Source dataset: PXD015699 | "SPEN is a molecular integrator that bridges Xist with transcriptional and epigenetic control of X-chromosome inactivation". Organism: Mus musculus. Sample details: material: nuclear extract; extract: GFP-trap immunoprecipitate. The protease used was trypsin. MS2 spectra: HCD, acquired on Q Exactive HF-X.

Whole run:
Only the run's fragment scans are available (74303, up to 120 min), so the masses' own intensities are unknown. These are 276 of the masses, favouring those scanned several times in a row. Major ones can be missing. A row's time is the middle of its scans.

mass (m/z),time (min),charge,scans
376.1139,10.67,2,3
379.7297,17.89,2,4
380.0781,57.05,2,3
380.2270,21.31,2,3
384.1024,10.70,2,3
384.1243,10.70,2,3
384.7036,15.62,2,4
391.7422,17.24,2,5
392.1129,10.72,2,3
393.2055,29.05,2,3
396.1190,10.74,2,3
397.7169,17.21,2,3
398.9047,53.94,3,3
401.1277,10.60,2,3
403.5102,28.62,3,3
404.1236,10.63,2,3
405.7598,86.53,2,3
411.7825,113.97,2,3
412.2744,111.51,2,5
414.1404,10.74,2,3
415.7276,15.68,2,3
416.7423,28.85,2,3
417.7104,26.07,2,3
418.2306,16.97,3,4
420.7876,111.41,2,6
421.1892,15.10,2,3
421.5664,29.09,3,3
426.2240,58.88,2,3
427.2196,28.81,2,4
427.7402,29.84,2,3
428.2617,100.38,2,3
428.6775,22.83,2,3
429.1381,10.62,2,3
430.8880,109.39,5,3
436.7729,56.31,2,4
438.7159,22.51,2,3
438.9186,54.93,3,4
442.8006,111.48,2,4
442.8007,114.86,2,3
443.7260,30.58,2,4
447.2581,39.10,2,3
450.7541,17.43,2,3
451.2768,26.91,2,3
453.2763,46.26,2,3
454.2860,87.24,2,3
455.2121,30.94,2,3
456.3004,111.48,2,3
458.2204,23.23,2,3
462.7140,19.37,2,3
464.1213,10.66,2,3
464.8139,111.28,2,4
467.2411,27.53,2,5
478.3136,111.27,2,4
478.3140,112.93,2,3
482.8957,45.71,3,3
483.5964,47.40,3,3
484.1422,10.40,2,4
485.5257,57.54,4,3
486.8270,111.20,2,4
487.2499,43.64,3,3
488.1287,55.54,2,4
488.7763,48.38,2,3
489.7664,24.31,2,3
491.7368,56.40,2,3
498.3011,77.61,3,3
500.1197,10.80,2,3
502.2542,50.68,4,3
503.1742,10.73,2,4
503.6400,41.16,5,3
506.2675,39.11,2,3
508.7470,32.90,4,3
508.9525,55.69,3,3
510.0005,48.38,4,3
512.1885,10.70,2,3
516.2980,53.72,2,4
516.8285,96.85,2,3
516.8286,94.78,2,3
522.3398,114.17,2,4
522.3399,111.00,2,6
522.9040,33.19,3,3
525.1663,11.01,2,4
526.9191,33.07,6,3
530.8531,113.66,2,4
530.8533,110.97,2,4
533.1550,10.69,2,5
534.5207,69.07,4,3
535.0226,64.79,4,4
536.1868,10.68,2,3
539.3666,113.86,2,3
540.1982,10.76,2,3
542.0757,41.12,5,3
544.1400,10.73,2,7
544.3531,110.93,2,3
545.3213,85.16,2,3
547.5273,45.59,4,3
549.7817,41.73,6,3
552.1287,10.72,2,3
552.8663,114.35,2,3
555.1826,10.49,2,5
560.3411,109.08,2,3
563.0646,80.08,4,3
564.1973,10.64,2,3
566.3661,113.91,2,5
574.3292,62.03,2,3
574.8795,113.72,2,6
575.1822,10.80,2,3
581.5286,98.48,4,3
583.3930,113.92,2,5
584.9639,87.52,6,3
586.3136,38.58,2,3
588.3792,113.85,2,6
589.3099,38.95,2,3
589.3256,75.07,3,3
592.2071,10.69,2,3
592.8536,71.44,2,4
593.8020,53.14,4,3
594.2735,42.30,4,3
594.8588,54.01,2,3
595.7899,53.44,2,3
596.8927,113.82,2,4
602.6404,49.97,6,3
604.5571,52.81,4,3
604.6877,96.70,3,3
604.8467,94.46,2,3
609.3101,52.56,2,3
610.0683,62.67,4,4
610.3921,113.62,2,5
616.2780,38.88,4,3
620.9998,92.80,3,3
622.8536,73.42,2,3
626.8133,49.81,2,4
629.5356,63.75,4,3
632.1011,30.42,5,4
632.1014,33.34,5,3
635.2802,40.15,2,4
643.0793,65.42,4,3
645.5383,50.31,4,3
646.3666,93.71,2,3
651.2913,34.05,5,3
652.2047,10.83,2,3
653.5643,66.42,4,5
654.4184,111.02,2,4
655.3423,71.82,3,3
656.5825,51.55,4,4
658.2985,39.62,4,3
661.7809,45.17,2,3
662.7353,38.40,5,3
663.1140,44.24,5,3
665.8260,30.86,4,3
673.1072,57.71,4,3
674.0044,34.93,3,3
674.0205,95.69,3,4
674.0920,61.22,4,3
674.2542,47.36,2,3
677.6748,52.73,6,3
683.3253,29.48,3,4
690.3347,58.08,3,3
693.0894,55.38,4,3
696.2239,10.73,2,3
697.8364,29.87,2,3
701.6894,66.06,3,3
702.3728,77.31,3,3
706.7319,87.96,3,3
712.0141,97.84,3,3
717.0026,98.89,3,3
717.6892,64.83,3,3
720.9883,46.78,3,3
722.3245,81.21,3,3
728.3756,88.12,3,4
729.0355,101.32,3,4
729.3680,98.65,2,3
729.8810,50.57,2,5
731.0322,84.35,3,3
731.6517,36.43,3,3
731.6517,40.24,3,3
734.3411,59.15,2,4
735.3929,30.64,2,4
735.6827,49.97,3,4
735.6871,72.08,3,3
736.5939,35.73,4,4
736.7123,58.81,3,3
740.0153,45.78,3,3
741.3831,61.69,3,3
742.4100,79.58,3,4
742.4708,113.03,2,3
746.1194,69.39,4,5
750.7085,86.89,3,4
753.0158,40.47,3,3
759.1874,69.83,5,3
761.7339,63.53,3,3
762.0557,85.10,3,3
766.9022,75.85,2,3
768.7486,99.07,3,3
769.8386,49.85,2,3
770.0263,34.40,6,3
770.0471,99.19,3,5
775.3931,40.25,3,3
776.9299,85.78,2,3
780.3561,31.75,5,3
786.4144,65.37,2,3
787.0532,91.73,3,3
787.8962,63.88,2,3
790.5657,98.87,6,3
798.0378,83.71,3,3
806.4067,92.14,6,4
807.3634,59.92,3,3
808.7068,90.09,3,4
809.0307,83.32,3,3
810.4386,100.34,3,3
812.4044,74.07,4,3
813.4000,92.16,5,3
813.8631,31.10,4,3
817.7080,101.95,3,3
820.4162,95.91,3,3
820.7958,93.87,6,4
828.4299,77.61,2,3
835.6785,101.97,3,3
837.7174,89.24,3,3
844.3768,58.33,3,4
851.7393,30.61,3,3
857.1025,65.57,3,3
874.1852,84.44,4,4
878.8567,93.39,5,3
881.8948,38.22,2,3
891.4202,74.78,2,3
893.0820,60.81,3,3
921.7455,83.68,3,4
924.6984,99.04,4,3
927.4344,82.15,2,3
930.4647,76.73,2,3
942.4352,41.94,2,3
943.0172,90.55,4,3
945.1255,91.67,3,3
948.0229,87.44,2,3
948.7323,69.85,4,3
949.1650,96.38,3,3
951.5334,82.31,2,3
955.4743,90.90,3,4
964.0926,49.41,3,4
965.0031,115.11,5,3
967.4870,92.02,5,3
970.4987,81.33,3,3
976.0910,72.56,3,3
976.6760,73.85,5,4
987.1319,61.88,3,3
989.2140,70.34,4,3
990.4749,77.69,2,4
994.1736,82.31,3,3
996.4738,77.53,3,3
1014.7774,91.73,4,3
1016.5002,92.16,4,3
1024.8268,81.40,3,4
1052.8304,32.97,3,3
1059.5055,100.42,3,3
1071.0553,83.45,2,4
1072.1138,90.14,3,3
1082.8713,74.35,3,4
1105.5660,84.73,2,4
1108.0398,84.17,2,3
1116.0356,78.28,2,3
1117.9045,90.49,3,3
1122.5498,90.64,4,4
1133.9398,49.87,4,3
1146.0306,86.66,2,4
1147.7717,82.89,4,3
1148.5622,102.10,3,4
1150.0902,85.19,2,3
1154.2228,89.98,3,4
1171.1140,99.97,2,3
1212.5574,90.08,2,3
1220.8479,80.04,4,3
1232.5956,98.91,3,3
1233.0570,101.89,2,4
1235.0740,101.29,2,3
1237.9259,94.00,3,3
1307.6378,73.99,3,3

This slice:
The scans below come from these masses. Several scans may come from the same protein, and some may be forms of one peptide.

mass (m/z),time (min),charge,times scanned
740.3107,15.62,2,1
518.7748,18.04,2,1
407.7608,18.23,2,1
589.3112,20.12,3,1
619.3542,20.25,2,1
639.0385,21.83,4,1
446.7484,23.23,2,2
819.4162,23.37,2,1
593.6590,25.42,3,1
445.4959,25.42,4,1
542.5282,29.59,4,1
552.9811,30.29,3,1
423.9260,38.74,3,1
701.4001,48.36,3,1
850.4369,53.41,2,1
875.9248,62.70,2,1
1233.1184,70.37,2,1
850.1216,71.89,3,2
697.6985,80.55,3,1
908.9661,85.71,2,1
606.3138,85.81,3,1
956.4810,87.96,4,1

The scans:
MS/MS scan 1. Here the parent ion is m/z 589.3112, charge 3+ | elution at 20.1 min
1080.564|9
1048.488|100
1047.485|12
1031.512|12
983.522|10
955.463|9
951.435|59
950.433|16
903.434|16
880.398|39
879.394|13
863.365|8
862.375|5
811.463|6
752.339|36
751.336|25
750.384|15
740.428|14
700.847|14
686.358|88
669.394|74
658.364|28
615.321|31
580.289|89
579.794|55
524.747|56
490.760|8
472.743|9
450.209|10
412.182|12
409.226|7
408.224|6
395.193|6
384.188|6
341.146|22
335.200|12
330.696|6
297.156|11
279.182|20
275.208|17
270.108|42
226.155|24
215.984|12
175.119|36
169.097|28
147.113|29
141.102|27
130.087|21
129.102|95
Leading candidate: RQSATAAPGDAAPPAEKK
Posterior probability: 90%
Source protein: Serine/threonine-protein phosphatase 1 regulatory subunit 10 (Ppp1r10, Q80W00)
Fragment ions:
1080.564|9 y11
1048.488|100 ?
1047.485|12 ?
1031.512|12 ?
983.522|10 y10
955.463|9 b10
951.435|59 ?
950.433|16 ?
903.434|16 ?
880.398|39 ?
879.394|13 ?
863.365|8 ?
862.375|5 ?
811.463|6 y8
752.339|36 ?
751.336|25 ?
750.384|15 ?
740.428|14 y7
700.847|14 ?
686.358|88 b7
669.394|74 y6
658.364|28 a7
615.321|31 b6
580.289|89 ?
579.794|55 ?
524.747|56 ?
490.760|8 ?
472.743|9 ?
450.209|10 ?
412.182|12 int(PGDAA)
409.226|7 ?
408.224|6 ?
395.193|6 int(PPAE)
384.188|6 ?
341.146|22 int(APGD)
335.200|12 y6++
330.696|6 ?
297.156|11 int(AAPG)
279.182|20 ?
275.208|17 y2
270.108|42 int(PGD)
226.155|24 ?
215.984|12 ?
175.119|36 ?
169.097|28 ?
147.113|29 y1
141.102|27 ?
130.087|21 y1-NH3
129.102|95 y1-H2O

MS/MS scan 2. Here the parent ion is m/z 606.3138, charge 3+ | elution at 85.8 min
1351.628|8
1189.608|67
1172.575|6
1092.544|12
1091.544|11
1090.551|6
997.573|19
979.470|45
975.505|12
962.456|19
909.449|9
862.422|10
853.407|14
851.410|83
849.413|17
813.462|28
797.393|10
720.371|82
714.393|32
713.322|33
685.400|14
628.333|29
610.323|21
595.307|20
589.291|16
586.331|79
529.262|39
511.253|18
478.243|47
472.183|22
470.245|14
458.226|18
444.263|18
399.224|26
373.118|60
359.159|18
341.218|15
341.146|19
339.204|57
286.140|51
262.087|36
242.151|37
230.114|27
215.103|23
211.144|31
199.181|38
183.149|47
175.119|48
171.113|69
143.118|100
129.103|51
Leading candidate: AVETGAVPLQMLETAMR
Posterior probability: 99%
Source protein: Dual specificity protein kinase TTK (Ttk, P35761)
Fragment ions:
1351.628|8 ?
1189.608|67 y10
1172.575|6 y10-NH3
1092.544|12 y9
1091.544|11 ?
1090.551|6 ?
997.573|19 ?
979.470|45 y8
975.505|12 ?
962.456|19 ?
909.449|9 ?
862.422|10 ?
853.407|14 ?
851.410|83 y7
849.413|17 ?
813.462|28 ?
797.393|10 ?
720.371|82 y6
714.393|32 ?
713.322|33 ?
685.400|14 ?
628.333|29 b7
610.323|21 b7-H2O
595.307|20 y10++
589.291|16 ?
586.331|79 ?
529.262|39 b6
511.253|18 b6-H2O
478.243|47 y4
472.183|22 ?
470.245|14 int(PLQM)
458.226|18 b5
444.263|18 ?
399.224|26 ?
373.118|60 ?
359.159|18 int(ETGA)
341.218|15 ?
341.146|19 ?
339.204|57 int(PLQ)
286.140|51 ?
262.087|36 ?
242.151|37 int(LQ)
230.114|27 int(TGA)
215.103|23 ?
211.144|31 int(PL)
199.181|38 ?
183.149|47 int(PL-CO)
175.119|48 y1
171.113|69 b2
143.118|100 a2
129.103|51 ?

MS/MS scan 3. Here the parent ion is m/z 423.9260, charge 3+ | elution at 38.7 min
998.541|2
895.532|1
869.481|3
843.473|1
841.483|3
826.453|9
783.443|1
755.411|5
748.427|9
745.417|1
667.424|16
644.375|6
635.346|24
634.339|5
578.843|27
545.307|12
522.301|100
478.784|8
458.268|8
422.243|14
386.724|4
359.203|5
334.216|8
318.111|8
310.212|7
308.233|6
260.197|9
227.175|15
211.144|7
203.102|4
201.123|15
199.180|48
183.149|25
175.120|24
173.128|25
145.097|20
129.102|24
Leading candidate: LLSIAGTRPSVR
Posterior probability: 99%
Source protein: Elongator complex protein 4 (Elp4, Q9ER73)
Fragment ions:
998.541|2 ?
895.532|1 ?
869.481|3 ?
843.473|1 y8
841.483|3 ?
826.453|9 y8-NH3
783.443|1 ?
755.411|5 y7-NH3
748.427|9 ?
745.417|1 ?
667.424|16 ?
644.375|6 ?
635.346|24 ?
634.339|5 ?
578.843|27 y11++
545.307|12 ?
522.301|100 y10++
478.784|8 y9++
458.268|8 y4
422.243|14 y8++
386.724|4 y7++
359.203|5 ?
334.216|8 ?
318.111|8 ?
310.212|7 ?
308.233|6 ?
260.197|9 ?
227.175|15 b2
211.144|7 ?
203.102|4 ?
201.123|15 int(LS)
199.180|48 a2
183.149|25 ?
175.120|24 y1
173.128|25 int(LS-CO)
145.097|20 ?
129.102|24 ?

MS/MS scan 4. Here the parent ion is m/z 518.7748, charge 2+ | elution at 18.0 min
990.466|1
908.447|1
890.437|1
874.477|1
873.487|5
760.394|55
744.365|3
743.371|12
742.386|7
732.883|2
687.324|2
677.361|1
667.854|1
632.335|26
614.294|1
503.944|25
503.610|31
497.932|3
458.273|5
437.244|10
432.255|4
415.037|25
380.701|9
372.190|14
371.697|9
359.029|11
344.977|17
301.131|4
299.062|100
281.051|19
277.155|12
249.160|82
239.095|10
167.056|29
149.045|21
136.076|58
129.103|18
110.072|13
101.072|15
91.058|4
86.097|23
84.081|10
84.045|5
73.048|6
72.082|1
Leading candidate: YIQAEREK
Posterior probability: 99%
Source protein: Serine/threonine-protein phosphatase 1 regulatory subunit 10 (Ppp1r10, Q80W00)
Fragment ions:
990.466|1 ?
908.447|1 ?
890.437|1 b7
874.477|1 ?
873.487|5 y7
760.394|55 y6
744.365|3 b6-NH3
743.371|12 ?
742.386|7 y6-H2O
732.883|2 ?
687.324|2 ?
677.361|1 ?
667.854|1 ?
632.335|26 y5
614.294|1 ?
503.944|25 ?
503.610|31 ?
497.932|3 ?
458.273|5 ?
437.244|10 y7++
432.255|4 y3
415.037|25 ?
380.701|9 y6++
372.190|14 ?
371.697|9 y6-H2O++
359.029|11 ?
344.977|17 ?
301.131|4 ?
299.062|100 ?
281.051|19 ?
277.155|12 b2
249.160|82 a2
239.095|10 ?
167.056|29 ?
149.045|21 ?
136.076|58 imm(Y)
129.103|18 y1-H2O
110.072|13 ?
101.072|15 imm(Q)
91.058|4 ?
86.097|23 imm(L/I)
84.081|10 imm(K-NH3)
84.045|5 imm(E-H2O)
73.048|6 ?
72.082|1 ?

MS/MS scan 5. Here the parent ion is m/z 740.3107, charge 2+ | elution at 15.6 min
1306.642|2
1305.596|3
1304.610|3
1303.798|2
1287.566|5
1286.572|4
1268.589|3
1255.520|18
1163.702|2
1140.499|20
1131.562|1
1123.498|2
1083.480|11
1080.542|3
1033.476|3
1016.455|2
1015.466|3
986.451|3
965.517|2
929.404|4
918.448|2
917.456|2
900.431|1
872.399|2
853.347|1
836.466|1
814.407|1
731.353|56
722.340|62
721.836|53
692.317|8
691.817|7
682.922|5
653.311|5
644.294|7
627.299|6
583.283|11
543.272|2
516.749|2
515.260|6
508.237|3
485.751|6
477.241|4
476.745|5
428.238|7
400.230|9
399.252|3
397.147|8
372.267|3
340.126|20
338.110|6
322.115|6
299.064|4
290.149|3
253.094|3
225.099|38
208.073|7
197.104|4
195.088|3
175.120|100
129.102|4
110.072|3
Leading candidate: SHDGPGGNMGGSGGHR
Posterior probability: 90%
Source protein: Serine/threonine-protein phosphatase 1 regulatory subunit 10 (Ppp1r10, Q80W00)
Fragment ions:
1306.642|2 ?
1305.596|3 ?
1304.610|3 ?
1303.798|2 ?
1287.566|5 ?
1286.572|4 ?
1268.589|3 ?
1255.520|18 y14
1163.702|2 ?
1140.499|20 y13
1131.562|1 ?
1123.498|2 ?
1083.480|11 y12
1080.542|3 ?
1033.476|3 ?
1016.455|2 ?
1015.466|3 ?
986.451|3 ?
965.517|2 ?
929.404|4 y10
918.448|2 ?
917.456|2 ?
900.431|1 ?
872.399|2 ?
853.347|1 ?
836.466|1 ?
814.407|1 ?
731.353|56 ?
722.340|62 ?
721.836|53 ?
692.317|8 ?
691.817|7 ?
682.922|5 ?
653.311|5 ?
644.294|7 ?
627.299|6 y7
583.283|11 ?
543.272|2 ?
516.749|2 ?
515.260|6 ?
508.237|3 ?
485.751|6 ?
477.241|4 ?
476.745|5 ?
428.238|7 ?
400.230|9 ?
399.252|3 ?
397.147|8 b4
372.267|3 ?
340.126|20 b3
338.110|6 ?
322.115|6 b3-H2O
299.064|4 ?
290.149|3 ?
253.094|3 int(HD)
225.099|38 b2
208.073|7 ?
197.104|4 a2
195.088|3 int(GH)
175.120|100 y1
129.102|4 ?
110.072|3 imm(H)

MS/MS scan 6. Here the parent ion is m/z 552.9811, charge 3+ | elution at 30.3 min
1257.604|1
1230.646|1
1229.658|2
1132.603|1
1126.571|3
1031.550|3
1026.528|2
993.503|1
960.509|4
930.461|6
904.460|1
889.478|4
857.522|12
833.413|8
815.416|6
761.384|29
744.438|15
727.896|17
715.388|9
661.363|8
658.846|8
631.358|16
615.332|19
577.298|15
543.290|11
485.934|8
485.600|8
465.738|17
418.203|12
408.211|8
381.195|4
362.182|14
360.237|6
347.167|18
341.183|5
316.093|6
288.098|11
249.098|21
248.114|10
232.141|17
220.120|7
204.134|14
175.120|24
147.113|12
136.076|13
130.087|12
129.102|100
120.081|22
Leading candidate: KVLSPTAAKPSPFEGK
Posterior probability: 99%
Source protein: Serine/threonine-protein phosphatase 1 regulatory subunit 10 (Ppp1r10, Q80W00)
Fragment ions:
1257.604|1 ?
1230.646|1 ?
1229.658|2 y12
1132.603|1 y11
1126.571|3 ?
1031.550|3 y10
1026.528|2 ?
993.503|1 ?
960.509|4 y9
930.461|6 ?
904.460|1 ?
889.478|4 y8
857.522|12 ?
833.413|8 ?
815.416|6 ?
761.384|29 y7
744.438|15 ?
727.896|17 ?
715.388|9 y14++
661.363|8 ?
658.846|8 y13++
631.358|16 ?
615.332|19 y12++
577.298|15 y5
543.290|11 ?
485.934|8 ?
485.600|8 ?
465.738|17 ?
418.203|12 ?
408.211|8 ?
381.195|4 y7++
362.182|14 ?
360.237|6 ?
347.167|18 ?
341.183|5 int(PTAA)
316.093|6 ?
288.098|11 ?
249.098|21 ?
248.114|10 ?
232.141|17 ?
220.120|7 ?
204.134|14 y2
175.120|24 ?
147.113|12 y1
136.076|13 ?
130.087|12 y1-NH3
129.102|100 y1-H2O
120.081|22 imm(F)

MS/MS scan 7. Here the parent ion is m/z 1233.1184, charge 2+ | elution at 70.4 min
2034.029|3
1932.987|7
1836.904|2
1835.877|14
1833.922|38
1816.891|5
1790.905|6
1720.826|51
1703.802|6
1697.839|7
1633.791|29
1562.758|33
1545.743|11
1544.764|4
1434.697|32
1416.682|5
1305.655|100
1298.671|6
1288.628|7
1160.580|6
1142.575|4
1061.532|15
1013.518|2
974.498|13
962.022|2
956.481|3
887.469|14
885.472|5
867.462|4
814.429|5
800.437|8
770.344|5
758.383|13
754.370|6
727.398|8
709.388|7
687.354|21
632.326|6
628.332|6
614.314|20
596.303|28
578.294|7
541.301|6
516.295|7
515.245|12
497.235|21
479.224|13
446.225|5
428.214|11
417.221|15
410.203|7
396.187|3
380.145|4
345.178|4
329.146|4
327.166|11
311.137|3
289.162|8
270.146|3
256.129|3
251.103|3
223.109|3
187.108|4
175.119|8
Leading candidate: SVSASTVLSAQEPFSSSLGNVQNR
Posterior probability: 99%
Source protein: Dual specificity protein kinase TTK (Ttk, P35761)
Fragment ions:
2034.029|3 y19
1932.987|7 y18
1836.904|2 ?
1835.877|14 ?
1833.922|38 y17
1816.891|5 y17-NH3
1790.905|6 ?
1720.826|51 y16
1703.802|6 y16-NH3
1697.839|7 ?
1633.791|29 y15
1562.758|33 y14
1545.743|11 y14-NH3
1544.764|4 ?
1434.697|32 y13
1416.682|5 y13-H2O
1305.655|100 y12
1298.671|6 ?
1288.628|7 y12-NH3
1160.580|6 b12
1142.575|4 b12-H2O
1061.532|15 y10
1013.518|2 b11-H2O
974.498|13 y9
962.022|2 ?
956.481|3 ?
887.469|14 y8
885.472|5 b10-H2O
867.462|4 ?
814.429|5 b9-H2O
800.437|8 y7
770.344|5 ?
758.383|13 ?
754.370|6 ?
727.398|8 b8-H2O
709.388|7 ?
687.354|21 y6
632.326|6 b7
628.332|6 ?
614.314|20 b7-H2O
596.303|28 ?
578.294|7 ?
541.301|6 ?
516.295|7 ?
515.245|12 b6-H2O
497.235|21 ?
479.224|13 ?
446.225|5 ?
428.214|11 ?
417.221|15 y3
410.203|7 ?
396.187|3 ?
380.145|4 ?
345.178|4 b4
329.146|4 int(AQE)
327.166|11 b4-H2O
311.137|3 int(AQE-H2O)
289.162|8 y2
270.146|3 ?
256.129|3 b3-H2O
251.103|3 ?
223.109|3 ?
187.108|4 b2
175.119|8 y1

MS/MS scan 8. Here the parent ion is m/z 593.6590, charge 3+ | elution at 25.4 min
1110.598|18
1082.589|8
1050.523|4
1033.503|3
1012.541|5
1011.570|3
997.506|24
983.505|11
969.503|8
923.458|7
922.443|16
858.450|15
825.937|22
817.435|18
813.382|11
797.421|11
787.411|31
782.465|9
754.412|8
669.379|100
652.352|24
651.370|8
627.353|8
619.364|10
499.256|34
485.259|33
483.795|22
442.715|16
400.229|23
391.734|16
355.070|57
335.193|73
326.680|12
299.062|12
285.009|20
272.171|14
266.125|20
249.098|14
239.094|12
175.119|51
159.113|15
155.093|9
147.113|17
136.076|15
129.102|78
Leading candidate: KGSGPDRDAILPGSRPR
Posterior probability: 99%
Source protein: Dual specificity protein kinase TTK (Ttk, P35761)
Fragment ions:
1110.598|18 b11
1082.589|8 a11
1050.523|4 ?
1033.503|3 ?
1012.541|5 ?
1011.570|3 ?
997.506|24 b10
983.505|11 ?
969.503|8 ?
923.458|7 ?
922.443|16 ?
858.450|15 ?
825.937|22 y16++
817.435|18 ?
813.382|11 b8
797.421|11 y15++
787.411|31 ?
782.465|9 y7
754.412|8 ?
669.379|100 y6
652.352|24 y6-NH3
651.370|8 y6-H2O
627.353|8 ?
619.364|10 y11++
499.256|34 b10++
485.259|33 ?
483.795|22 y9++
442.715|16 b9++
400.229|23 ?
391.734|16 y7++
355.070|57 ?
335.193|73 y6++
326.680|12 y6-NH3++
299.062|12 ?
285.009|20 ?
272.171|14 y2
266.125|20 ?
249.098|14 ?
239.094|12 ?
175.119|51 y1
159.113|15 ?
155.093|9 ?
147.113|17 ?
136.076|15 ?
129.102|78 ?

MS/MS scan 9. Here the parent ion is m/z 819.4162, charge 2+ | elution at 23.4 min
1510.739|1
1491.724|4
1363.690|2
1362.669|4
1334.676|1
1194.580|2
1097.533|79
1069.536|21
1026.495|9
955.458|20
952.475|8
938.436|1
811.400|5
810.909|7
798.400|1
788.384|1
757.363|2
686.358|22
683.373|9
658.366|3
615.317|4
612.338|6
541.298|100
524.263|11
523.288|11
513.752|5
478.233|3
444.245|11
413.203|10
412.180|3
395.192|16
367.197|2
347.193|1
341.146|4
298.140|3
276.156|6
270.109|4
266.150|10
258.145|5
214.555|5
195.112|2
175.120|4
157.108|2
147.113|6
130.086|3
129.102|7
Against scan 1, this peptide measures about 128.09 Da lighter. The peaks in common include scan 1's b6, b7, b10 and y1. Moved by the same mass: scan 1's y6 to 541.298 (y5 here), y7 to 612.338 (y6 here), y8 to 683.373 (y7 here), y11 to 952.475 (y10 here).
Leading candidate: RQSATAAPGDAAPPAEK
Posterior probability: 99%
Source protein: Serine/threonine-protein phosphatase 1 regulatory subunit 10 (Ppp1r10, Q80W00)
Fragment ions:
1510.739|1 ?
1491.724|4 b16
1363.690|2 ?
1362.669|4 b15
1334.676|1 a15
1194.580|2 b13
1097.533|79 b12
1069.536|21 a12
1026.495|9 b11
955.458|20 b10
952.475|8 y10
938.436|1 b10-NH3
811.400|5 ?
810.909|7 p-NH3++
798.400|1 y8
788.384|1 ?
757.363|2 ?
686.358|22 b7
683.373|9 y7
658.366|3 a7
615.317|4 b6
612.338|6 y6
541.298|100 y5
524.263|11 ?
523.288|11 y5-H2O
513.752|5 b11++
478.233|3 b10++
444.245|11 y4
413.203|10 ?
412.180|3 int(PGDAA)
395.192|16 int(PPAE)
367.197|2 ?
347.193|1 y3
341.146|4 int(APGD)
298.140|3 int(PAE)
276.156|6 y2
270.109|4 int(PGD)
266.150|10 int(APP)
258.145|5 y2-H2O
214.555|5 ?
195.112|2 int(PP)
175.120|4 ?
157.108|2 ?
147.113|6 y1
130.086|3 y1-NH3
129.102|7 y1-H2O

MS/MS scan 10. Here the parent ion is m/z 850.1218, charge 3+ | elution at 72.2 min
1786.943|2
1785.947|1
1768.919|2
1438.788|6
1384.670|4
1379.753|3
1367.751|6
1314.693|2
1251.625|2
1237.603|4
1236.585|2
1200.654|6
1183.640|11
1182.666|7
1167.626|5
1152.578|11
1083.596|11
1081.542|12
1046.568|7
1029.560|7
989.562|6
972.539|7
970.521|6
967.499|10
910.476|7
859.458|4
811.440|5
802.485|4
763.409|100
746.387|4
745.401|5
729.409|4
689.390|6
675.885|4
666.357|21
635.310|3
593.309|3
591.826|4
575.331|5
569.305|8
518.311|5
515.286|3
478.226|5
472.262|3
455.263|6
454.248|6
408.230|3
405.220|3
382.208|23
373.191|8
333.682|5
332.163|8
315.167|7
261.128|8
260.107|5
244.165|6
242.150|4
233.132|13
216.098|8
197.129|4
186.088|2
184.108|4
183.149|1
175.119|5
Leading candidate: QMLVPHGLLGPGPVANGFPPGGPGGPK
Posterior probability: 99%
Source protein: Serine/threonine-protein phosphatase 1 regulatory subunit 10 (Ppp1r10, Q80W00)
Fragment ions:
1786.943|2 b18 13C
1785.947|1 b18
1768.919|2 b18-NH3
1438.788|6 ?
1384.670|4 ?
1379.753|3 b14-NH3
1367.751|6 ?
1314.693|2 ?
1251.625|2 ?
1237.603|4 ?
1236.585|2 ?
1200.654|6 b12
1183.640|11 ?
1182.666|7 ?
1167.626|5 ?
1152.578|11 y13
1083.596|11 ?
1081.542|12 y12
1046.568|7 ?
1029.560|7 b10-NH3
989.562|6 b9
972.539|7 b9-NH3
970.521|6 ?
967.499|10 y11
910.476|7 y10
859.458|4 ?
811.440|5 ?
802.485|4 ?
763.409|100 y9
746.387|4 y9-NH3
745.401|5 ?
729.409|4 ?
689.390|6 ?
675.885|4 ?
666.357|21 y8
635.310|3 ?
593.309|3 ?
591.826|4 b12-H2O++
575.331|5 int(PHGLLG)
569.305|8 b5
518.311|5 int(PHGLL)
515.286|3 b10-NH3++
478.226|5 ?
472.262|3 b4
455.263|6 y5
454.248|6 b4-H2O
408.230|3 ?
405.220|3 ?
382.208|23 y9++
373.191|8 b3
333.682|5 y8++
332.163|8 ?
315.167|7 ?
261.128|8 ?
260.107|5 b2
244.165|6 y2
242.150|4 ?
233.132|13 ?
216.098|8 ?
197.129|4 int(VP)
186.088|2 int(AN)
184.108|4 ?
183.149|1 ?
175.119|5 ?

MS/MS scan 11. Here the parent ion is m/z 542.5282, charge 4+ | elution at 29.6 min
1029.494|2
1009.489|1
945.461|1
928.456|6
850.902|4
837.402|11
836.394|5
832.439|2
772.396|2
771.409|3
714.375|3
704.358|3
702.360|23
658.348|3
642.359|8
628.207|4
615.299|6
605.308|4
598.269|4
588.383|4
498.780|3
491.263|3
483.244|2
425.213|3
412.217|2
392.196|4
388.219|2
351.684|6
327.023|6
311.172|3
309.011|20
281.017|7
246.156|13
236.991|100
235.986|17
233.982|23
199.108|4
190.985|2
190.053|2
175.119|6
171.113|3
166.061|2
Leading candidate: KELEDVHSAKTPEPNVNMK with an M+1 precursor
Posterior probability: 99%
Source protein: Elongator complex protein 4 (Elp4, Q9ER73)
Fragment ions:
1029.494|2 y9
1009.489|1 b9
945.461|1 ?
928.456|6 y8
850.902|4 ?
837.402|11 ?
836.394|5 ?
832.439|2 ?
772.396|2 b14-H2O++
771.409|3 ?
714.375|3 ?
704.358|3 ?
702.360|23 y6
658.348|3 ?
642.359|8 ?
628.207|4 ?
615.299|6 b5
605.308|4 y5
598.269|4 b5-NH3
588.383|4 ?
498.780|3 ?
491.263|3 y4
483.244|2 b4-NH3
425.213|3 int(PNVN)
412.217|2 ?
392.196|4 y3
388.219|2 int(SAKT)
351.684|6 y6++
327.023|6 ?
311.172|3 int(PNV)
309.011|20 ?
281.017|7 ?
246.156|13 ?
236.991|100 ?
235.986|17 ?
233.982|23 ?
199.108|4 ?
190.985|2 ?
190.053|2 ?
175.119|6 ?
171.113|3 ?
166.061|2 ?

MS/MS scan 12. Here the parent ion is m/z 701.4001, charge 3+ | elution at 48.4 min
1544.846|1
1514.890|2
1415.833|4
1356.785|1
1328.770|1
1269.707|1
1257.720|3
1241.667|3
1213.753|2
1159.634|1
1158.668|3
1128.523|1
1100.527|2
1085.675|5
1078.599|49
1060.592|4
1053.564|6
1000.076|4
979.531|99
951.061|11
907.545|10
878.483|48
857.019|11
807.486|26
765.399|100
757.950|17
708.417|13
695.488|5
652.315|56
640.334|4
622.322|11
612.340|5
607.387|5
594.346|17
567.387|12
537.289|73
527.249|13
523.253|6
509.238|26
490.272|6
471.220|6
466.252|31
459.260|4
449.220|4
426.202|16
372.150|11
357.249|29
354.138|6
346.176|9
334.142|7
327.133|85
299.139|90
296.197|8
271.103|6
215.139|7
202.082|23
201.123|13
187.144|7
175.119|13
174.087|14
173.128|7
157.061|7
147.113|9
Leading candidate: NSSTVVVSDKYNLKPIPLK
Posterior probability: 99%
Source protein: Serine/threonine-protein phosphatase 1 regulatory subunit 10 (Ppp1r10, Q80W00)
Fragment ions:
1544.846|1 ?
1514.890|2 y13
1415.833|4 y12
1356.785|1 ?
1328.770|1 ?
1269.707|1 ?
1257.720|3 ?
1241.667|3 ?
1213.753|2 ?
1159.634|1 ?
1158.668|3 ?
1128.523|1 ?
1100.527|2 ?
1085.675|5 y9
1078.599|49 ?
1060.592|4 ?
1053.564|6 ?
1000.076|4 ?
979.531|99 ?
951.061|11 y17++
907.545|10 y16++
878.483|48 ?
857.019|11 y15++
807.486|26 y14++
765.399|100 ?
757.950|17 y13++
708.417|13 y12++
695.488|5 y6
652.315|56 ?
640.334|4 ?
622.322|11 ?
612.340|5 ?
607.387|5 y10++
594.346|17 ?
567.387|12 y5
537.289|73 ?
527.249|13 ?
523.253|6 ?
509.238|26 ?
490.272|6 ?
471.220|6 b5-H2O
466.252|31 ?
459.260|4 ?
449.220|4 ?
426.202|16 ?
372.150|11 b4-H2O
357.249|29 y3
354.138|6 ?
346.176|9 ?
334.142|7 ?
327.133|85 ?
299.139|90 ?
296.197|8 ?
271.103|6 b3-H2O
215.139|7 ?
202.082|23 b2
201.123|13 ?
187.144|7 ?
175.119|13 ?
174.087|14 a2
173.128|7 ?
157.061|7 ?
147.113|9 y1

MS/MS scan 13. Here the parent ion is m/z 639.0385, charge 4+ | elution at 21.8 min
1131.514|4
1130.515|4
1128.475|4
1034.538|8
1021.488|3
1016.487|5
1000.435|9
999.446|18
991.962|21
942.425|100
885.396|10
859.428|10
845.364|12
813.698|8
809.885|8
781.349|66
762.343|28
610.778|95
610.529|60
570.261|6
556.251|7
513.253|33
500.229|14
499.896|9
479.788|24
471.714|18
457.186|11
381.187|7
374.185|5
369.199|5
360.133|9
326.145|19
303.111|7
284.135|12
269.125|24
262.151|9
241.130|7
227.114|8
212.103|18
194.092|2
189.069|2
Leading candidate: GGPGGGGMVGGGGHRPHEGPGGSMGSGHR
Posterior probability: 90%
Source protein: Serine/threonine-protein phosphatase 1 regulatory subunit 10 (Ppp1r10, Q80W00)
Fragment ions:
1131.514|4 ?
1130.515|4 ?
1128.475|4 y12
1034.538|8 ?
1021.488|3 ?
1016.487|5 ?
1000.435|9 ?
999.446|18 y11
991.962|21 y21++
942.425|100 y10
885.396|10 y18++
859.428|10 ?
845.364|12 y9
813.698|8 y27+++
809.885|8 ?
781.349|66 y26+++
762.343|28 y25+++
610.778|95 y27++++ 13C
610.529|60 y27++++
570.261|6 b20+++
556.251|7 ?
513.253|33 y5
500.229|14 y11++
499.896|9 ?
479.788|24 ?
471.714|18 y10++
457.186|11 int(PGGGGM)
381.187|7 ?
374.185|5 ?
369.199|5 y3
360.133|9 ?
326.145|19 b5
303.111|7 int(GGGM)
284.135|12 ?
269.125|24 b4
262.151|9 ?
241.130|7 a4
227.114|8 ?
212.103|18 b3
194.092|2 b3-H2O
189.069|2 int(GM)

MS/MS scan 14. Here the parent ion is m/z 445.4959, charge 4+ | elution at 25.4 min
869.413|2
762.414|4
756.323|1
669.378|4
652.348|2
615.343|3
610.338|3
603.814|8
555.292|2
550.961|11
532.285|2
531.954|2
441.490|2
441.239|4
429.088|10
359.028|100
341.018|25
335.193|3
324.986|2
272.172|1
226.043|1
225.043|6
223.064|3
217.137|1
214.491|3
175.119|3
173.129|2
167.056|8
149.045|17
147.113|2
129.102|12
Same neutral mass as scan 8, at another charge and at about the same time. Recurring here: scan 8's y1, y2, y6 and y6++.
Leading candidate: KGSGPDRDAILPGSRPR
Posterior probability: 90%
Source protein: Dual specificity protein kinase TTK (Ttk, P35761)
Fragment ions:
869.413|2 ?
762.414|4 ?
756.323|1 ?
669.378|4 y6
652.348|2 y6-NH3
615.343|3 ?
610.338|3 ?
603.814|8 ?
555.292|2 ?
550.961|11 y16+++
532.285|2 y15+++ 13C
531.954|2 y15+++
441.490|2 p-NH3++++ 13C
441.239|4 p-NH3++++
429.088|10 ?
359.028|100 ?
341.018|25 ?
335.193|3 y6++
324.986|2 ?
272.172|1 y2
226.043|1 ?
225.043|6 ?
223.064|3 ?
217.137|1 ?
214.491|3 ?
175.119|3 y1
173.129|2 ?
167.056|8 ?
149.045|17 ?
147.113|2 ?
129.102|12 ?

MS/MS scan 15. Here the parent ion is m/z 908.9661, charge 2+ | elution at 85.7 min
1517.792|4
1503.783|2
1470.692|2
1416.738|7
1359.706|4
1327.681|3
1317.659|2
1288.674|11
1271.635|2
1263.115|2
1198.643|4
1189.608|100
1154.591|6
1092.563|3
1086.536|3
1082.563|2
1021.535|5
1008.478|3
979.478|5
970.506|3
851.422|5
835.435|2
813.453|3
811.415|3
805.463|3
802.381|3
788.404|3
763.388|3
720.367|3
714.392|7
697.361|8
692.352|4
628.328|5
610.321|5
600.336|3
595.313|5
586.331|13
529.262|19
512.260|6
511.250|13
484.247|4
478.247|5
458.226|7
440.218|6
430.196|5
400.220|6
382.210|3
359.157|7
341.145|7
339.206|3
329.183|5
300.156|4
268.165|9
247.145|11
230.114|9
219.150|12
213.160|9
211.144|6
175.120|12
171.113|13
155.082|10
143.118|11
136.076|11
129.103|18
The same neutral mass as scan 2, at another charge and at about the same time. Recurring here: that scan's y1, y4, y6, y7, y8, y9, y10 and y10++.
Leading candidate: AVETGAVPLQMLETAMR
Posterior probability: 99%
Source protein: Dual specificity protein kinase TTK (Ttk, P35761)
Fragment ions:
1517.792|4 y14
1503.783|2 ?
1470.692|2 ?
1416.738|7 y13
1359.706|4 y12
1327.681|3 ?
1317.659|2 ?
1288.674|11 y11
1271.635|2 y11-NH3
1263.115|2 ?
1198.643|4 ?
1189.608|100 y10
1154.591|6 ?
1092.563|3 y9
1086.536|3 ?
1082.563|2 ?
1021.535|5 ?
1008.478|3 ?
979.478|5 y8
970.506|3 ?
851.422|5 y7
835.435|2 ?
813.453|3 ?
811.415|3 ?
805.463|3 ?
802.381|3 ?
788.404|3 ?
763.388|3 ?
720.367|3 y6
714.392|7 ?
697.361|8 ?
692.352|4 ?
628.328|5 b7
610.321|5 b7-H2O
600.336|3 a7
595.313|5 y10++
586.331|13 ?
529.262|19 b6
512.260|6 ?
511.250|13 b6-H2O
484.247|4 ?
478.247|5 y4
458.226|7 b5
440.218|6 b5-H2O
430.196|5 ?
400.220|6 ?
382.210|3 ?
359.157|7 int(ETGA)
341.145|7 ?
339.206|3 int(PLQ)
329.183|5 int(TGAV)
300.156|4 b3
268.165|9 int(AVP)
247.145|11 ?
230.114|9 int(TGA)
219.150|12 ?
213.160|9 ?
211.144|6 int(PL)
175.120|12 y1
171.113|13 b2
155.082|10 ?
143.118|11 a2
136.076|11 ?
129.103|18 ?

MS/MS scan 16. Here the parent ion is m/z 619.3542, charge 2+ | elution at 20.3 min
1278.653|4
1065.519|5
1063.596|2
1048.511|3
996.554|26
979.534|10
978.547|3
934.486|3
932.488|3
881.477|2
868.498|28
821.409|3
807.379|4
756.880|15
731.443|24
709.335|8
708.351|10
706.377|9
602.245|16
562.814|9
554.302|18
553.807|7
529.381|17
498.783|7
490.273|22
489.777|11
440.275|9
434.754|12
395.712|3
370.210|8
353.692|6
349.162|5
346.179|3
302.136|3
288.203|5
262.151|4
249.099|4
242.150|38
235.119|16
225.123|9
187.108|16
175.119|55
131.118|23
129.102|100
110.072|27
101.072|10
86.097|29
Leading candidate: LQQHSDKIIR
Posterior probability: 99%
Source protein: Dual specificity protein kinase TTK (Ttk, P35761)
Fragment ions:
1278.653|4 ?
1065.519|5 ?
1063.596|2 b9
1048.511|3 ?
996.554|26 y8
979.534|10 y8-NH3
978.547|3 y8-H2O
934.486|3 ?
932.488|3 b8-H2O
881.477|2 ?
868.498|28 y7
821.409|3 ?
807.379|4 ?
756.880|15 ?
731.443|24 y6
709.335|8 b6
708.351|10 ?
706.377|9 ?
602.245|16 ?
562.814|9 y9++
554.302|18 y9-NH3++
553.807|7 y9-H2O++
529.381|17 y4
498.783|7 y8++
490.273|22 y8-NH3++
489.777|11 y8-H2O++
440.275|9 ?
434.754|12 y7++
395.712|3 ?
370.210|8 b3
353.692|6 ?
349.162|5 ?
346.179|3 ?
302.136|3 ?
288.203|5 y2
262.151|4 ?
249.099|4 ?
242.150|38 b2
235.119|16 ?
225.123|9 b2-NH3
187.108|16 ?
175.119|55 y1
131.118|23 ?
129.102|100 ?
110.072|27 imm(H)
101.072|10 imm(Q)
86.097|29 imm(L/I)

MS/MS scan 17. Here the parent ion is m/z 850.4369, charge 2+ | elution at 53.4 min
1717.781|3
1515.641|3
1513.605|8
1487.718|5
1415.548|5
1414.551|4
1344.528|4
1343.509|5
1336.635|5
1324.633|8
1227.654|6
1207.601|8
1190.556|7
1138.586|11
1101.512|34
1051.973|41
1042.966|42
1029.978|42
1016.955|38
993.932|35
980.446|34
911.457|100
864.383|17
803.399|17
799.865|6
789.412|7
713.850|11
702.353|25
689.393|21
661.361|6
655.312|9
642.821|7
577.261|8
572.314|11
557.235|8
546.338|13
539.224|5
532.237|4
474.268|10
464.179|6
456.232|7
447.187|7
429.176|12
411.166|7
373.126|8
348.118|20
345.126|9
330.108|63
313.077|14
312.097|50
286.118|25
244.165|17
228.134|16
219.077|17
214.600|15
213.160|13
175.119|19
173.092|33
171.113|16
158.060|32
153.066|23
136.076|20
Leading candidate: VLYGENLPPQDAEVR
Posterior probability: 90%
Source protein: Dual specificity protein kinase TTK (Ttk, P35761)
Fragment ions:
1717.781|3 ?
1515.641|3 ?
1513.605|8 ?
1487.718|5 y13
1415.548|5 ?
1414.551|4 ?
1344.528|4 ?
1343.509|5 ?
1336.635|5 ?
1324.633|8 ?
1227.654|6 ?
1207.601|8 ?
1190.556|7 ?
1138.586|11 y10
1101.512|34 ?
1051.973|41 ?
1042.966|42 ?
1029.978|42 ?
1016.955|38 ?
993.932|35 ?
980.446|34 ?
911.457|100 y8
864.383|17 ?
803.399|17 ?
799.865|6 ?
789.412|7 b7
713.850|11 ?
702.353|25 ?
689.393|21 ?
661.361|6 ?
655.312|9 ?
642.821|7 ?
577.261|8 ?
572.314|11 ?
557.235|8 ?
546.338|13 ?
539.224|5 ?
532.237|4 ?
474.268|10 y4
464.179|6 ?
456.232|7 y8++
447.187|7 ?
429.176|12 ?
411.166|7 ?
373.126|8 ?
348.118|20 ?
345.126|9 ?
330.108|63 ?
313.077|14 ?
312.097|50 ?
286.118|25 ?
244.165|17 ?
228.134|16 ?
219.077|17 ?
214.600|15 ?
213.160|13 b2
175.119|19 y1
173.092|33 ?
171.113|16 ?
158.060|32 ?
153.066|23 ?
136.076|20 imm(Y)

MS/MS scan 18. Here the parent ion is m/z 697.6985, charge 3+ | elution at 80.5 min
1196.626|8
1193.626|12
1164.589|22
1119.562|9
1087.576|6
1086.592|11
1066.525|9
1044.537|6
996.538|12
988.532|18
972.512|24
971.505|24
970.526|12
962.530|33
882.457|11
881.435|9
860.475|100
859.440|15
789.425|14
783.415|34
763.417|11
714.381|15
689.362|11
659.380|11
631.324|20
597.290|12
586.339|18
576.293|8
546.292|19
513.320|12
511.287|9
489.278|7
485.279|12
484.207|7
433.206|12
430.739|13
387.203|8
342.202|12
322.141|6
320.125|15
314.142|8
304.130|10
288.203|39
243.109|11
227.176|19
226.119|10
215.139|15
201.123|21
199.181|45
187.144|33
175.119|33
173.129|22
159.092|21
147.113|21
Leading candidate: LIDFGIANQMQPDTTSIVK
Posterior probability: 99%
Source protein: Dual specificity protein kinase TTK (Ttk, P35761)
Fragment ions:
1196.626|8 ?
1193.626|12 ?
1164.589|22 ?
1119.562|9 y10
1087.576|6 ?
1086.592|11 ?
1066.525|9 ?
1044.537|6 ?
996.538|12 ?
988.532|18 y9
972.512|24 b9
971.505|24 y9-NH3
970.526|12 y9-H2O
962.530|33 ?
882.457|11 ?
881.435|9 ?
860.475|100 y8
859.440|15 ?
789.425|14 ?
783.415|34 ?
763.417|11 y7
714.381|15 ?
689.362|11 ?
659.380|11 b6
631.324|20 ?
597.290|12 ?
586.339|18 ?
576.293|8 ?
546.292|19 b5
513.320|12 ?
511.287|9 ?
489.278|7 b4
485.279|12 ?
484.207|7 ?
433.206|12 int(IDFG)
430.739|13 y8++
387.203|8 ?
342.202|12 b3
322.141|6 ?
320.125|15 int(DFG)
314.142|8 ?
304.130|10 ?
288.203|39 ?
243.109|11 ?
227.176|19 b2
226.119|10 ?
215.139|15 y4-NH3++
201.123|21 ?
199.181|45 a2
187.144|33 ?
175.119|33 ?
173.129|22 ?
159.092|21 ?
147.113|21 y1

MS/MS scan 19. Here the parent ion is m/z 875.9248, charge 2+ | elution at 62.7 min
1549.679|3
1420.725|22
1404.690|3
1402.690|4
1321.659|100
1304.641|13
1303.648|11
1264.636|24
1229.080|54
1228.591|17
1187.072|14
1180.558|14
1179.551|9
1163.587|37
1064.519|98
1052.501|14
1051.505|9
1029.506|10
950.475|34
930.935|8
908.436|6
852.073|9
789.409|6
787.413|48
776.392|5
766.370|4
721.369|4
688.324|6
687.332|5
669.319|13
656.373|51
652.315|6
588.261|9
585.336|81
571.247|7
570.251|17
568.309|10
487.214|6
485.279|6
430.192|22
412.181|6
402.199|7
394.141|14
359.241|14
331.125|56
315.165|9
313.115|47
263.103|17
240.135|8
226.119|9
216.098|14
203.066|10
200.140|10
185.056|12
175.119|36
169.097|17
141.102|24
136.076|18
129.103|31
Leading candidate: DSQVGTVNYMAPEAIR
Posterior probability: 99%
Source protein: Dual specificity protein kinase TTK (Ttk, P35761)
Fragment ions:
1549.679|3 ?
1420.725|22 y13
1404.690|3 ?
1402.690|4 ?
1321.659|100 y12
1304.641|13 y12-NH3
1303.648|11 y12-H2O
1264.636|24 y11
1229.080|54 ?
1228.591|17 ?
1187.072|14 ?
1180.558|14 ?
1179.551|9 ?
1163.587|37 y10
1064.519|98 y9
1052.501|14 ?
1051.505|9 ?
1029.506|10 ?
950.475|34 y8
930.935|8 ?
908.436|6 ?
852.073|9 ?
789.409|6 ?
787.413|48 y7
776.392|5 ?
766.370|4 ?
721.369|4 ?
688.324|6 ?
687.332|5 b7
669.319|13 b7-H2O
656.373|51 y6
652.315|6 ?
588.261|9 b6
585.336|81 y5
571.247|7 ?
570.251|17 b6-H2O
568.309|10 y5-NH3
487.214|6 b5
485.279|6 ?
430.192|22 b4
412.181|6 b4-H2O
402.199|7 a4
394.141|14 ?
359.241|14 y3
331.125|56 b3
315.165|9 int(SQV)
313.115|47 b3-H2O
263.103|17 ?
240.135|8 ?
226.119|9 ?
216.098|14 int(SQ)
203.066|10 b2
200.140|10 ?
185.056|12 b2-H2O
175.119|36 y1
169.097|17 int(AP)
141.102|24 int(AP-CO)
136.076|18 imm(Y)
129.103|31 ?

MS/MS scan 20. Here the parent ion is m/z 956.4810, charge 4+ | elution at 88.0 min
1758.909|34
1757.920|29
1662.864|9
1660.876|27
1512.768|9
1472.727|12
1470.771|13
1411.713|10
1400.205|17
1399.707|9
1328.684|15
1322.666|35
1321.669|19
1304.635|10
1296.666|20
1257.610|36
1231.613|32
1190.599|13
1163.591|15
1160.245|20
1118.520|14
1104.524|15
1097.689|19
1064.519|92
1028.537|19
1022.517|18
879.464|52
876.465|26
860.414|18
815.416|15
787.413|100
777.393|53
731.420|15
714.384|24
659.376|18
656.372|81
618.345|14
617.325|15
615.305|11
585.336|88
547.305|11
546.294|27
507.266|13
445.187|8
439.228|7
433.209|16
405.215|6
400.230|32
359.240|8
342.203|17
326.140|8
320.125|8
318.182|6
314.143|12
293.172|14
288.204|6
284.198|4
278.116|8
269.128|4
Against scan 18, this peptide measures about 1731.82 Da heavier. Shared peaks include that scan's b3, b5 and b6. Moved by the same mass, divided by the ion's charge: that scan's y8++ to 1296.666 (y24++ here).
Leading candidate: LIDFGIANQMQPDTTSIVKDSQVGTVNYMAPEAIR
Posterior probability: 90%
Source protein: Dual specificity protein kinase TTK (Ttk, P35761)
Fragment ions:
1758.909|34 ?
1757.920|29 ?
1662.864|9 ?
1660.876|27 ?
1512.768|9 ?
1472.727|12 ?
1470.771|13 ?
1411.713|10 ?
1400.205|17 ?
1399.707|9 ?
1328.684|15 b12
1322.666|35 ?
1321.669|19 y12
1304.635|10 y12-NH3
1296.666|20 y24++
1257.610|36 ?
1231.613|32 b11
1190.599|13 ?
1163.591|15 y10
1160.245|20 ?
1118.520|14 ?
1104.524|15 ?
1097.689|19 ?
1064.519|92 y9
1028.537|19 b19-NH3++
1022.517|18 ?
879.464|52 ?
876.465|26 ?
860.414|18 ?
815.416|15 ?
787.413|100 y7
777.393|53 ?
731.420|15 ?
714.384|24 ?
659.376|18 b6
656.372|81 y6
618.345|14 ?
617.325|15 ?
615.305|11 ?
585.336|88 y5
547.305|11 ?
546.294|27 b5
507.266|13 ?
445.187|8 int(ANQM)
439.228|7 ?
433.209|16 int(IDFG)
405.215|6 ?
400.230|32 ?
359.240|8 y3
342.203|17 b3
326.140|8 ?
320.125|8 int(DFG)
318.182|6 int(FGI)
314.143|12 ?
293.172|14 y5++
288.204|6 y2
284.198|4 ?
278.116|8 int(NY)
269.128|4 ?

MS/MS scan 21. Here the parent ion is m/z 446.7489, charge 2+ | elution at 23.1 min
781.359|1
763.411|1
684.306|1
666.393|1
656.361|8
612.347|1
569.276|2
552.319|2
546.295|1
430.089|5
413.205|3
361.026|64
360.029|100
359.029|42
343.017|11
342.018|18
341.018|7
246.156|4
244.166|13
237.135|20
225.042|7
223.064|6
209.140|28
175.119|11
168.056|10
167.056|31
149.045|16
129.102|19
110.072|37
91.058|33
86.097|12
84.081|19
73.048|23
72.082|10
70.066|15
Leading candidate: HVPDVTPK
Posterior probability: 90%
Source protein: Dual specificity protein kinase TTK (Ttk, P35761)
Fragment ions:
781.359|1 ?
763.411|1 ?
684.306|1 ?
666.393|1 ?
656.361|8 y6
612.347|1 ?
569.276|2 ?
552.319|2 ?
546.295|1 ?
430.089|5 ?
413.205|3 int(PDVT)
361.026|64 ?
360.029|100 ?
359.029|42 ?
343.017|11 ?
342.018|18 ?
341.018|7 ?
246.156|4 ?
244.166|13 y2
237.135|20 b2
225.042|7 ?
223.064|6 ?
209.140|28 a2
175.119|11 ?
168.056|10 ?
167.056|31 ?
149.045|16 ?
129.102|19 y1-H2O
110.072|37 imm(H)
91.058|33 ?
86.097|12 ?
84.081|19 imm(K-NH3)
73.048|23 ?
72.082|10 imm(V)
70.066|15 imm(P)

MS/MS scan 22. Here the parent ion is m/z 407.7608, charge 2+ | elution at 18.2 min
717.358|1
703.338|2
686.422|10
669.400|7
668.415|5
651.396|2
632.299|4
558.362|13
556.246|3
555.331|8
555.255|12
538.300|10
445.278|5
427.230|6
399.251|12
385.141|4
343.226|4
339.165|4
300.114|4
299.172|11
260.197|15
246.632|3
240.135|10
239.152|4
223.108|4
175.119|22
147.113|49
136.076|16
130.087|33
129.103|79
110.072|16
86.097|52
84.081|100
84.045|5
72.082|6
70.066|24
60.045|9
Leading candidate: KQINAIK
Posterior probability: 99%
Source protein: Dual specificity protein kinase TTK (Ttk, P35761)
Fragment ions:
717.358|1 ?
703.338|2 ?
686.422|10 y6
669.400|7 y6-NH3
668.415|5 b6
651.396|2 ?
632.299|4 ?
558.362|13 y5
556.246|3 ?
555.331|8 b5
555.255|12 ?
538.300|10 b5-NH3
445.278|5 y4
427.230|6 int(QINA)
399.251|12 p-NH3++
385.141|4 ?
343.226|4 ?
339.165|4 ?
300.114|4 ?
299.172|11 int(INA)
260.197|15 y2
246.632|3 ?
240.135|10 b2-NH3
239.152|4 b2-H2O
223.108|4 ?
175.119|22 ?
147.113|49 y1
136.076|16 ?
130.087|33 y1-NH3
129.103|79 y1-H2O
110.072|16 ?
86.097|52 imm(L/I)
84.081|100 imm(K-NH3)
84.045|5 imm(Q-NH3)
72.082|6 ?
70.066|24 ?
60.045|9 ?

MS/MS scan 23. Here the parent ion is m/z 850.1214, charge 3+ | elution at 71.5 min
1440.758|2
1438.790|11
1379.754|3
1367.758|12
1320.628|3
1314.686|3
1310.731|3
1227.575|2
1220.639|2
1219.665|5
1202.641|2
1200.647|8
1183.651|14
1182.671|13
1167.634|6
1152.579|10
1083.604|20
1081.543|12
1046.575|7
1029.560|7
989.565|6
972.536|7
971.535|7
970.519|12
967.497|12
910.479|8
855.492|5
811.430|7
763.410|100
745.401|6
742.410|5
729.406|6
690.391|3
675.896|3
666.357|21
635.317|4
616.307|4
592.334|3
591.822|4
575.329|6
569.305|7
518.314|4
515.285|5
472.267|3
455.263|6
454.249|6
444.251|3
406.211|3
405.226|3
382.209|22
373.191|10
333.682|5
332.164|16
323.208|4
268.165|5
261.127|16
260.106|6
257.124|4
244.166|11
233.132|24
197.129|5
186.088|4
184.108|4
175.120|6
The same precursor as scan 10. The peaks in common include that scan's y8, y8++, y9, y9++, y10, y11, y12 and y13.
Leading candidate: QMLVPHGLLGPGPVANGFPPGGPGGPK
Posterior probability: 99%
Source protein: Serine/threonine-protein phosphatase 1 regulatory subunit 10 (Ppp1r10, Q80W00)
Fragment ions:
1440.758|2 ?
1438.790|11 ?
1379.754|3 b14-NH3
1367.758|12 ?
1320.628|3 ?
1314.686|3 ?
1310.731|3 ?
1227.575|2 ?
1220.639|2 ?
1219.665|5 ?
1202.641|2 ?
1200.647|8 b12
1183.651|14 ?
1182.671|13 ?
1167.634|6 ?
1152.579|10 y13
1083.604|20 ?
1081.543|12 y12
1046.575|7 b10
1029.560|7 b10-NH3
989.565|6 b9
972.536|7 b9-NH3
971.535|7 ?
970.519|12 ?
967.497|12 y11
910.479|8 y10
855.492|5 ?
811.430|7 b17-NH3++
763.410|100 y9
745.401|6 ?
742.410|5 ?
729.406|6 ?
690.391|3 ?
675.896|3 ?
666.357|21 y8
635.317|4 ?
616.307|4 ?
592.334|3 ?
591.822|4 b12-H2O++
575.329|6 int(PHGLLG)
569.305|7 ?
518.314|4 ?
515.285|5 b10-NH3++
472.267|3 ?
455.263|6 y5
454.249|6 b4-H2O
444.251|3 ?
406.211|3 int(PPGGP)
405.226|3 int(PHGL)
382.209|22 y9++
373.191|10 b3
333.682|5 y8++
332.164|16 ?
323.208|4 ?
268.165|5 int(LGP)
261.127|16 ?
260.106|6 b2
257.124|4 ?
244.166|11 y2
233.132|24 ?
197.129|5 int(VP)
186.088|4 int(AN)
184.108|4 ?
175.120|6 ?

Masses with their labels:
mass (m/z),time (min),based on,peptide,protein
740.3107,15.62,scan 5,SHDGPGGNMGGSGGHR,Ppp1r10
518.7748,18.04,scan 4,YIQAEREK,Ppp1r10
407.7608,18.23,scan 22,KQINAIK,Ttk
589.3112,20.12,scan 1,RQSATAAPGDAAPPAEKK,Ppp1r10
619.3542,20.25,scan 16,LQQHSDKIIR,Ttk
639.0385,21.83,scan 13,GGPGGGGMVGGGGHRPHEGPGGSMGSGHR,Ppp1r10
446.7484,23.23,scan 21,HVPDVTPK,Ttk
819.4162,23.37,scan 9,RQSATAAPGDAAPPAEK,Ppp1r10
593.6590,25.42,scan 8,KGSGPDRDAILPGSRPR,Ttk
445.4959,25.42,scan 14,KGSGPDRDAILPGSRPR,Ttk
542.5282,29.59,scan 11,KELEDVHSAKTPEPNVNMK with an M+1 precursor,Elp4
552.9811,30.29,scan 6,KVLSPTAAKPSPFEGK,Ppp1r10
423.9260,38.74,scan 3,LLSIAGTRPSVR,Elp4
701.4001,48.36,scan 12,NSSTVVVSDKYNLKPIPLK,Ppp1r10
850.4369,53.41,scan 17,VLYGENLPPQDAEVR,Ttk
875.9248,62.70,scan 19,DSQVGTVNYMAPEAIR,Ttk
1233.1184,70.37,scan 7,SVSASTVLSAQEPFSSSLGNVQNR,Ttk
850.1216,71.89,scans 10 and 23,QMLVPHGLLGPGPVANGFPPGGPGGPK,Ppp1r10
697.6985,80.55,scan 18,LIDFGIANQMQPDTTSIVK,Ttk
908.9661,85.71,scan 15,AVETGAVPLQMLETAMR,Ttk
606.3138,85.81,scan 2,AVETGAVPLQMLETAMR,Ttk
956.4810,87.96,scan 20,LIDFGIANQMQPDTTSIVKDSQVGTVNYMAPEAIR,Ttk

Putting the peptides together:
- Scans 1, 4, 5, 6, 9, 10, 12, 13 and 23: 8 peptides of Serine/threonine-protein phosphatase 1 regulatory subunit 10 (Ppp1r10, Q80W00). These scans cover residues 226-262, 310-325, 484-491, 612-638, 738-766 and 781-796 of its 888 residues.
- Scans 2, 7, 8, 14, 15, 16, 17, 18, 19, 20, 21 and 22: 10 peptides of Dual specificity protein kinase TTK (Ttk, P35761). These scans cover residues 165-181, 198-221, 236-250, 322-338, 423-430, 546-552, 577-586 and 661-695 of its 856 residues.
- Scans 3 and 11: 2 peptides of Elongator complex protein 4 (Elp4, Q9ER73). These scans cover residues 45-56 and 139-157 of its 422 residues.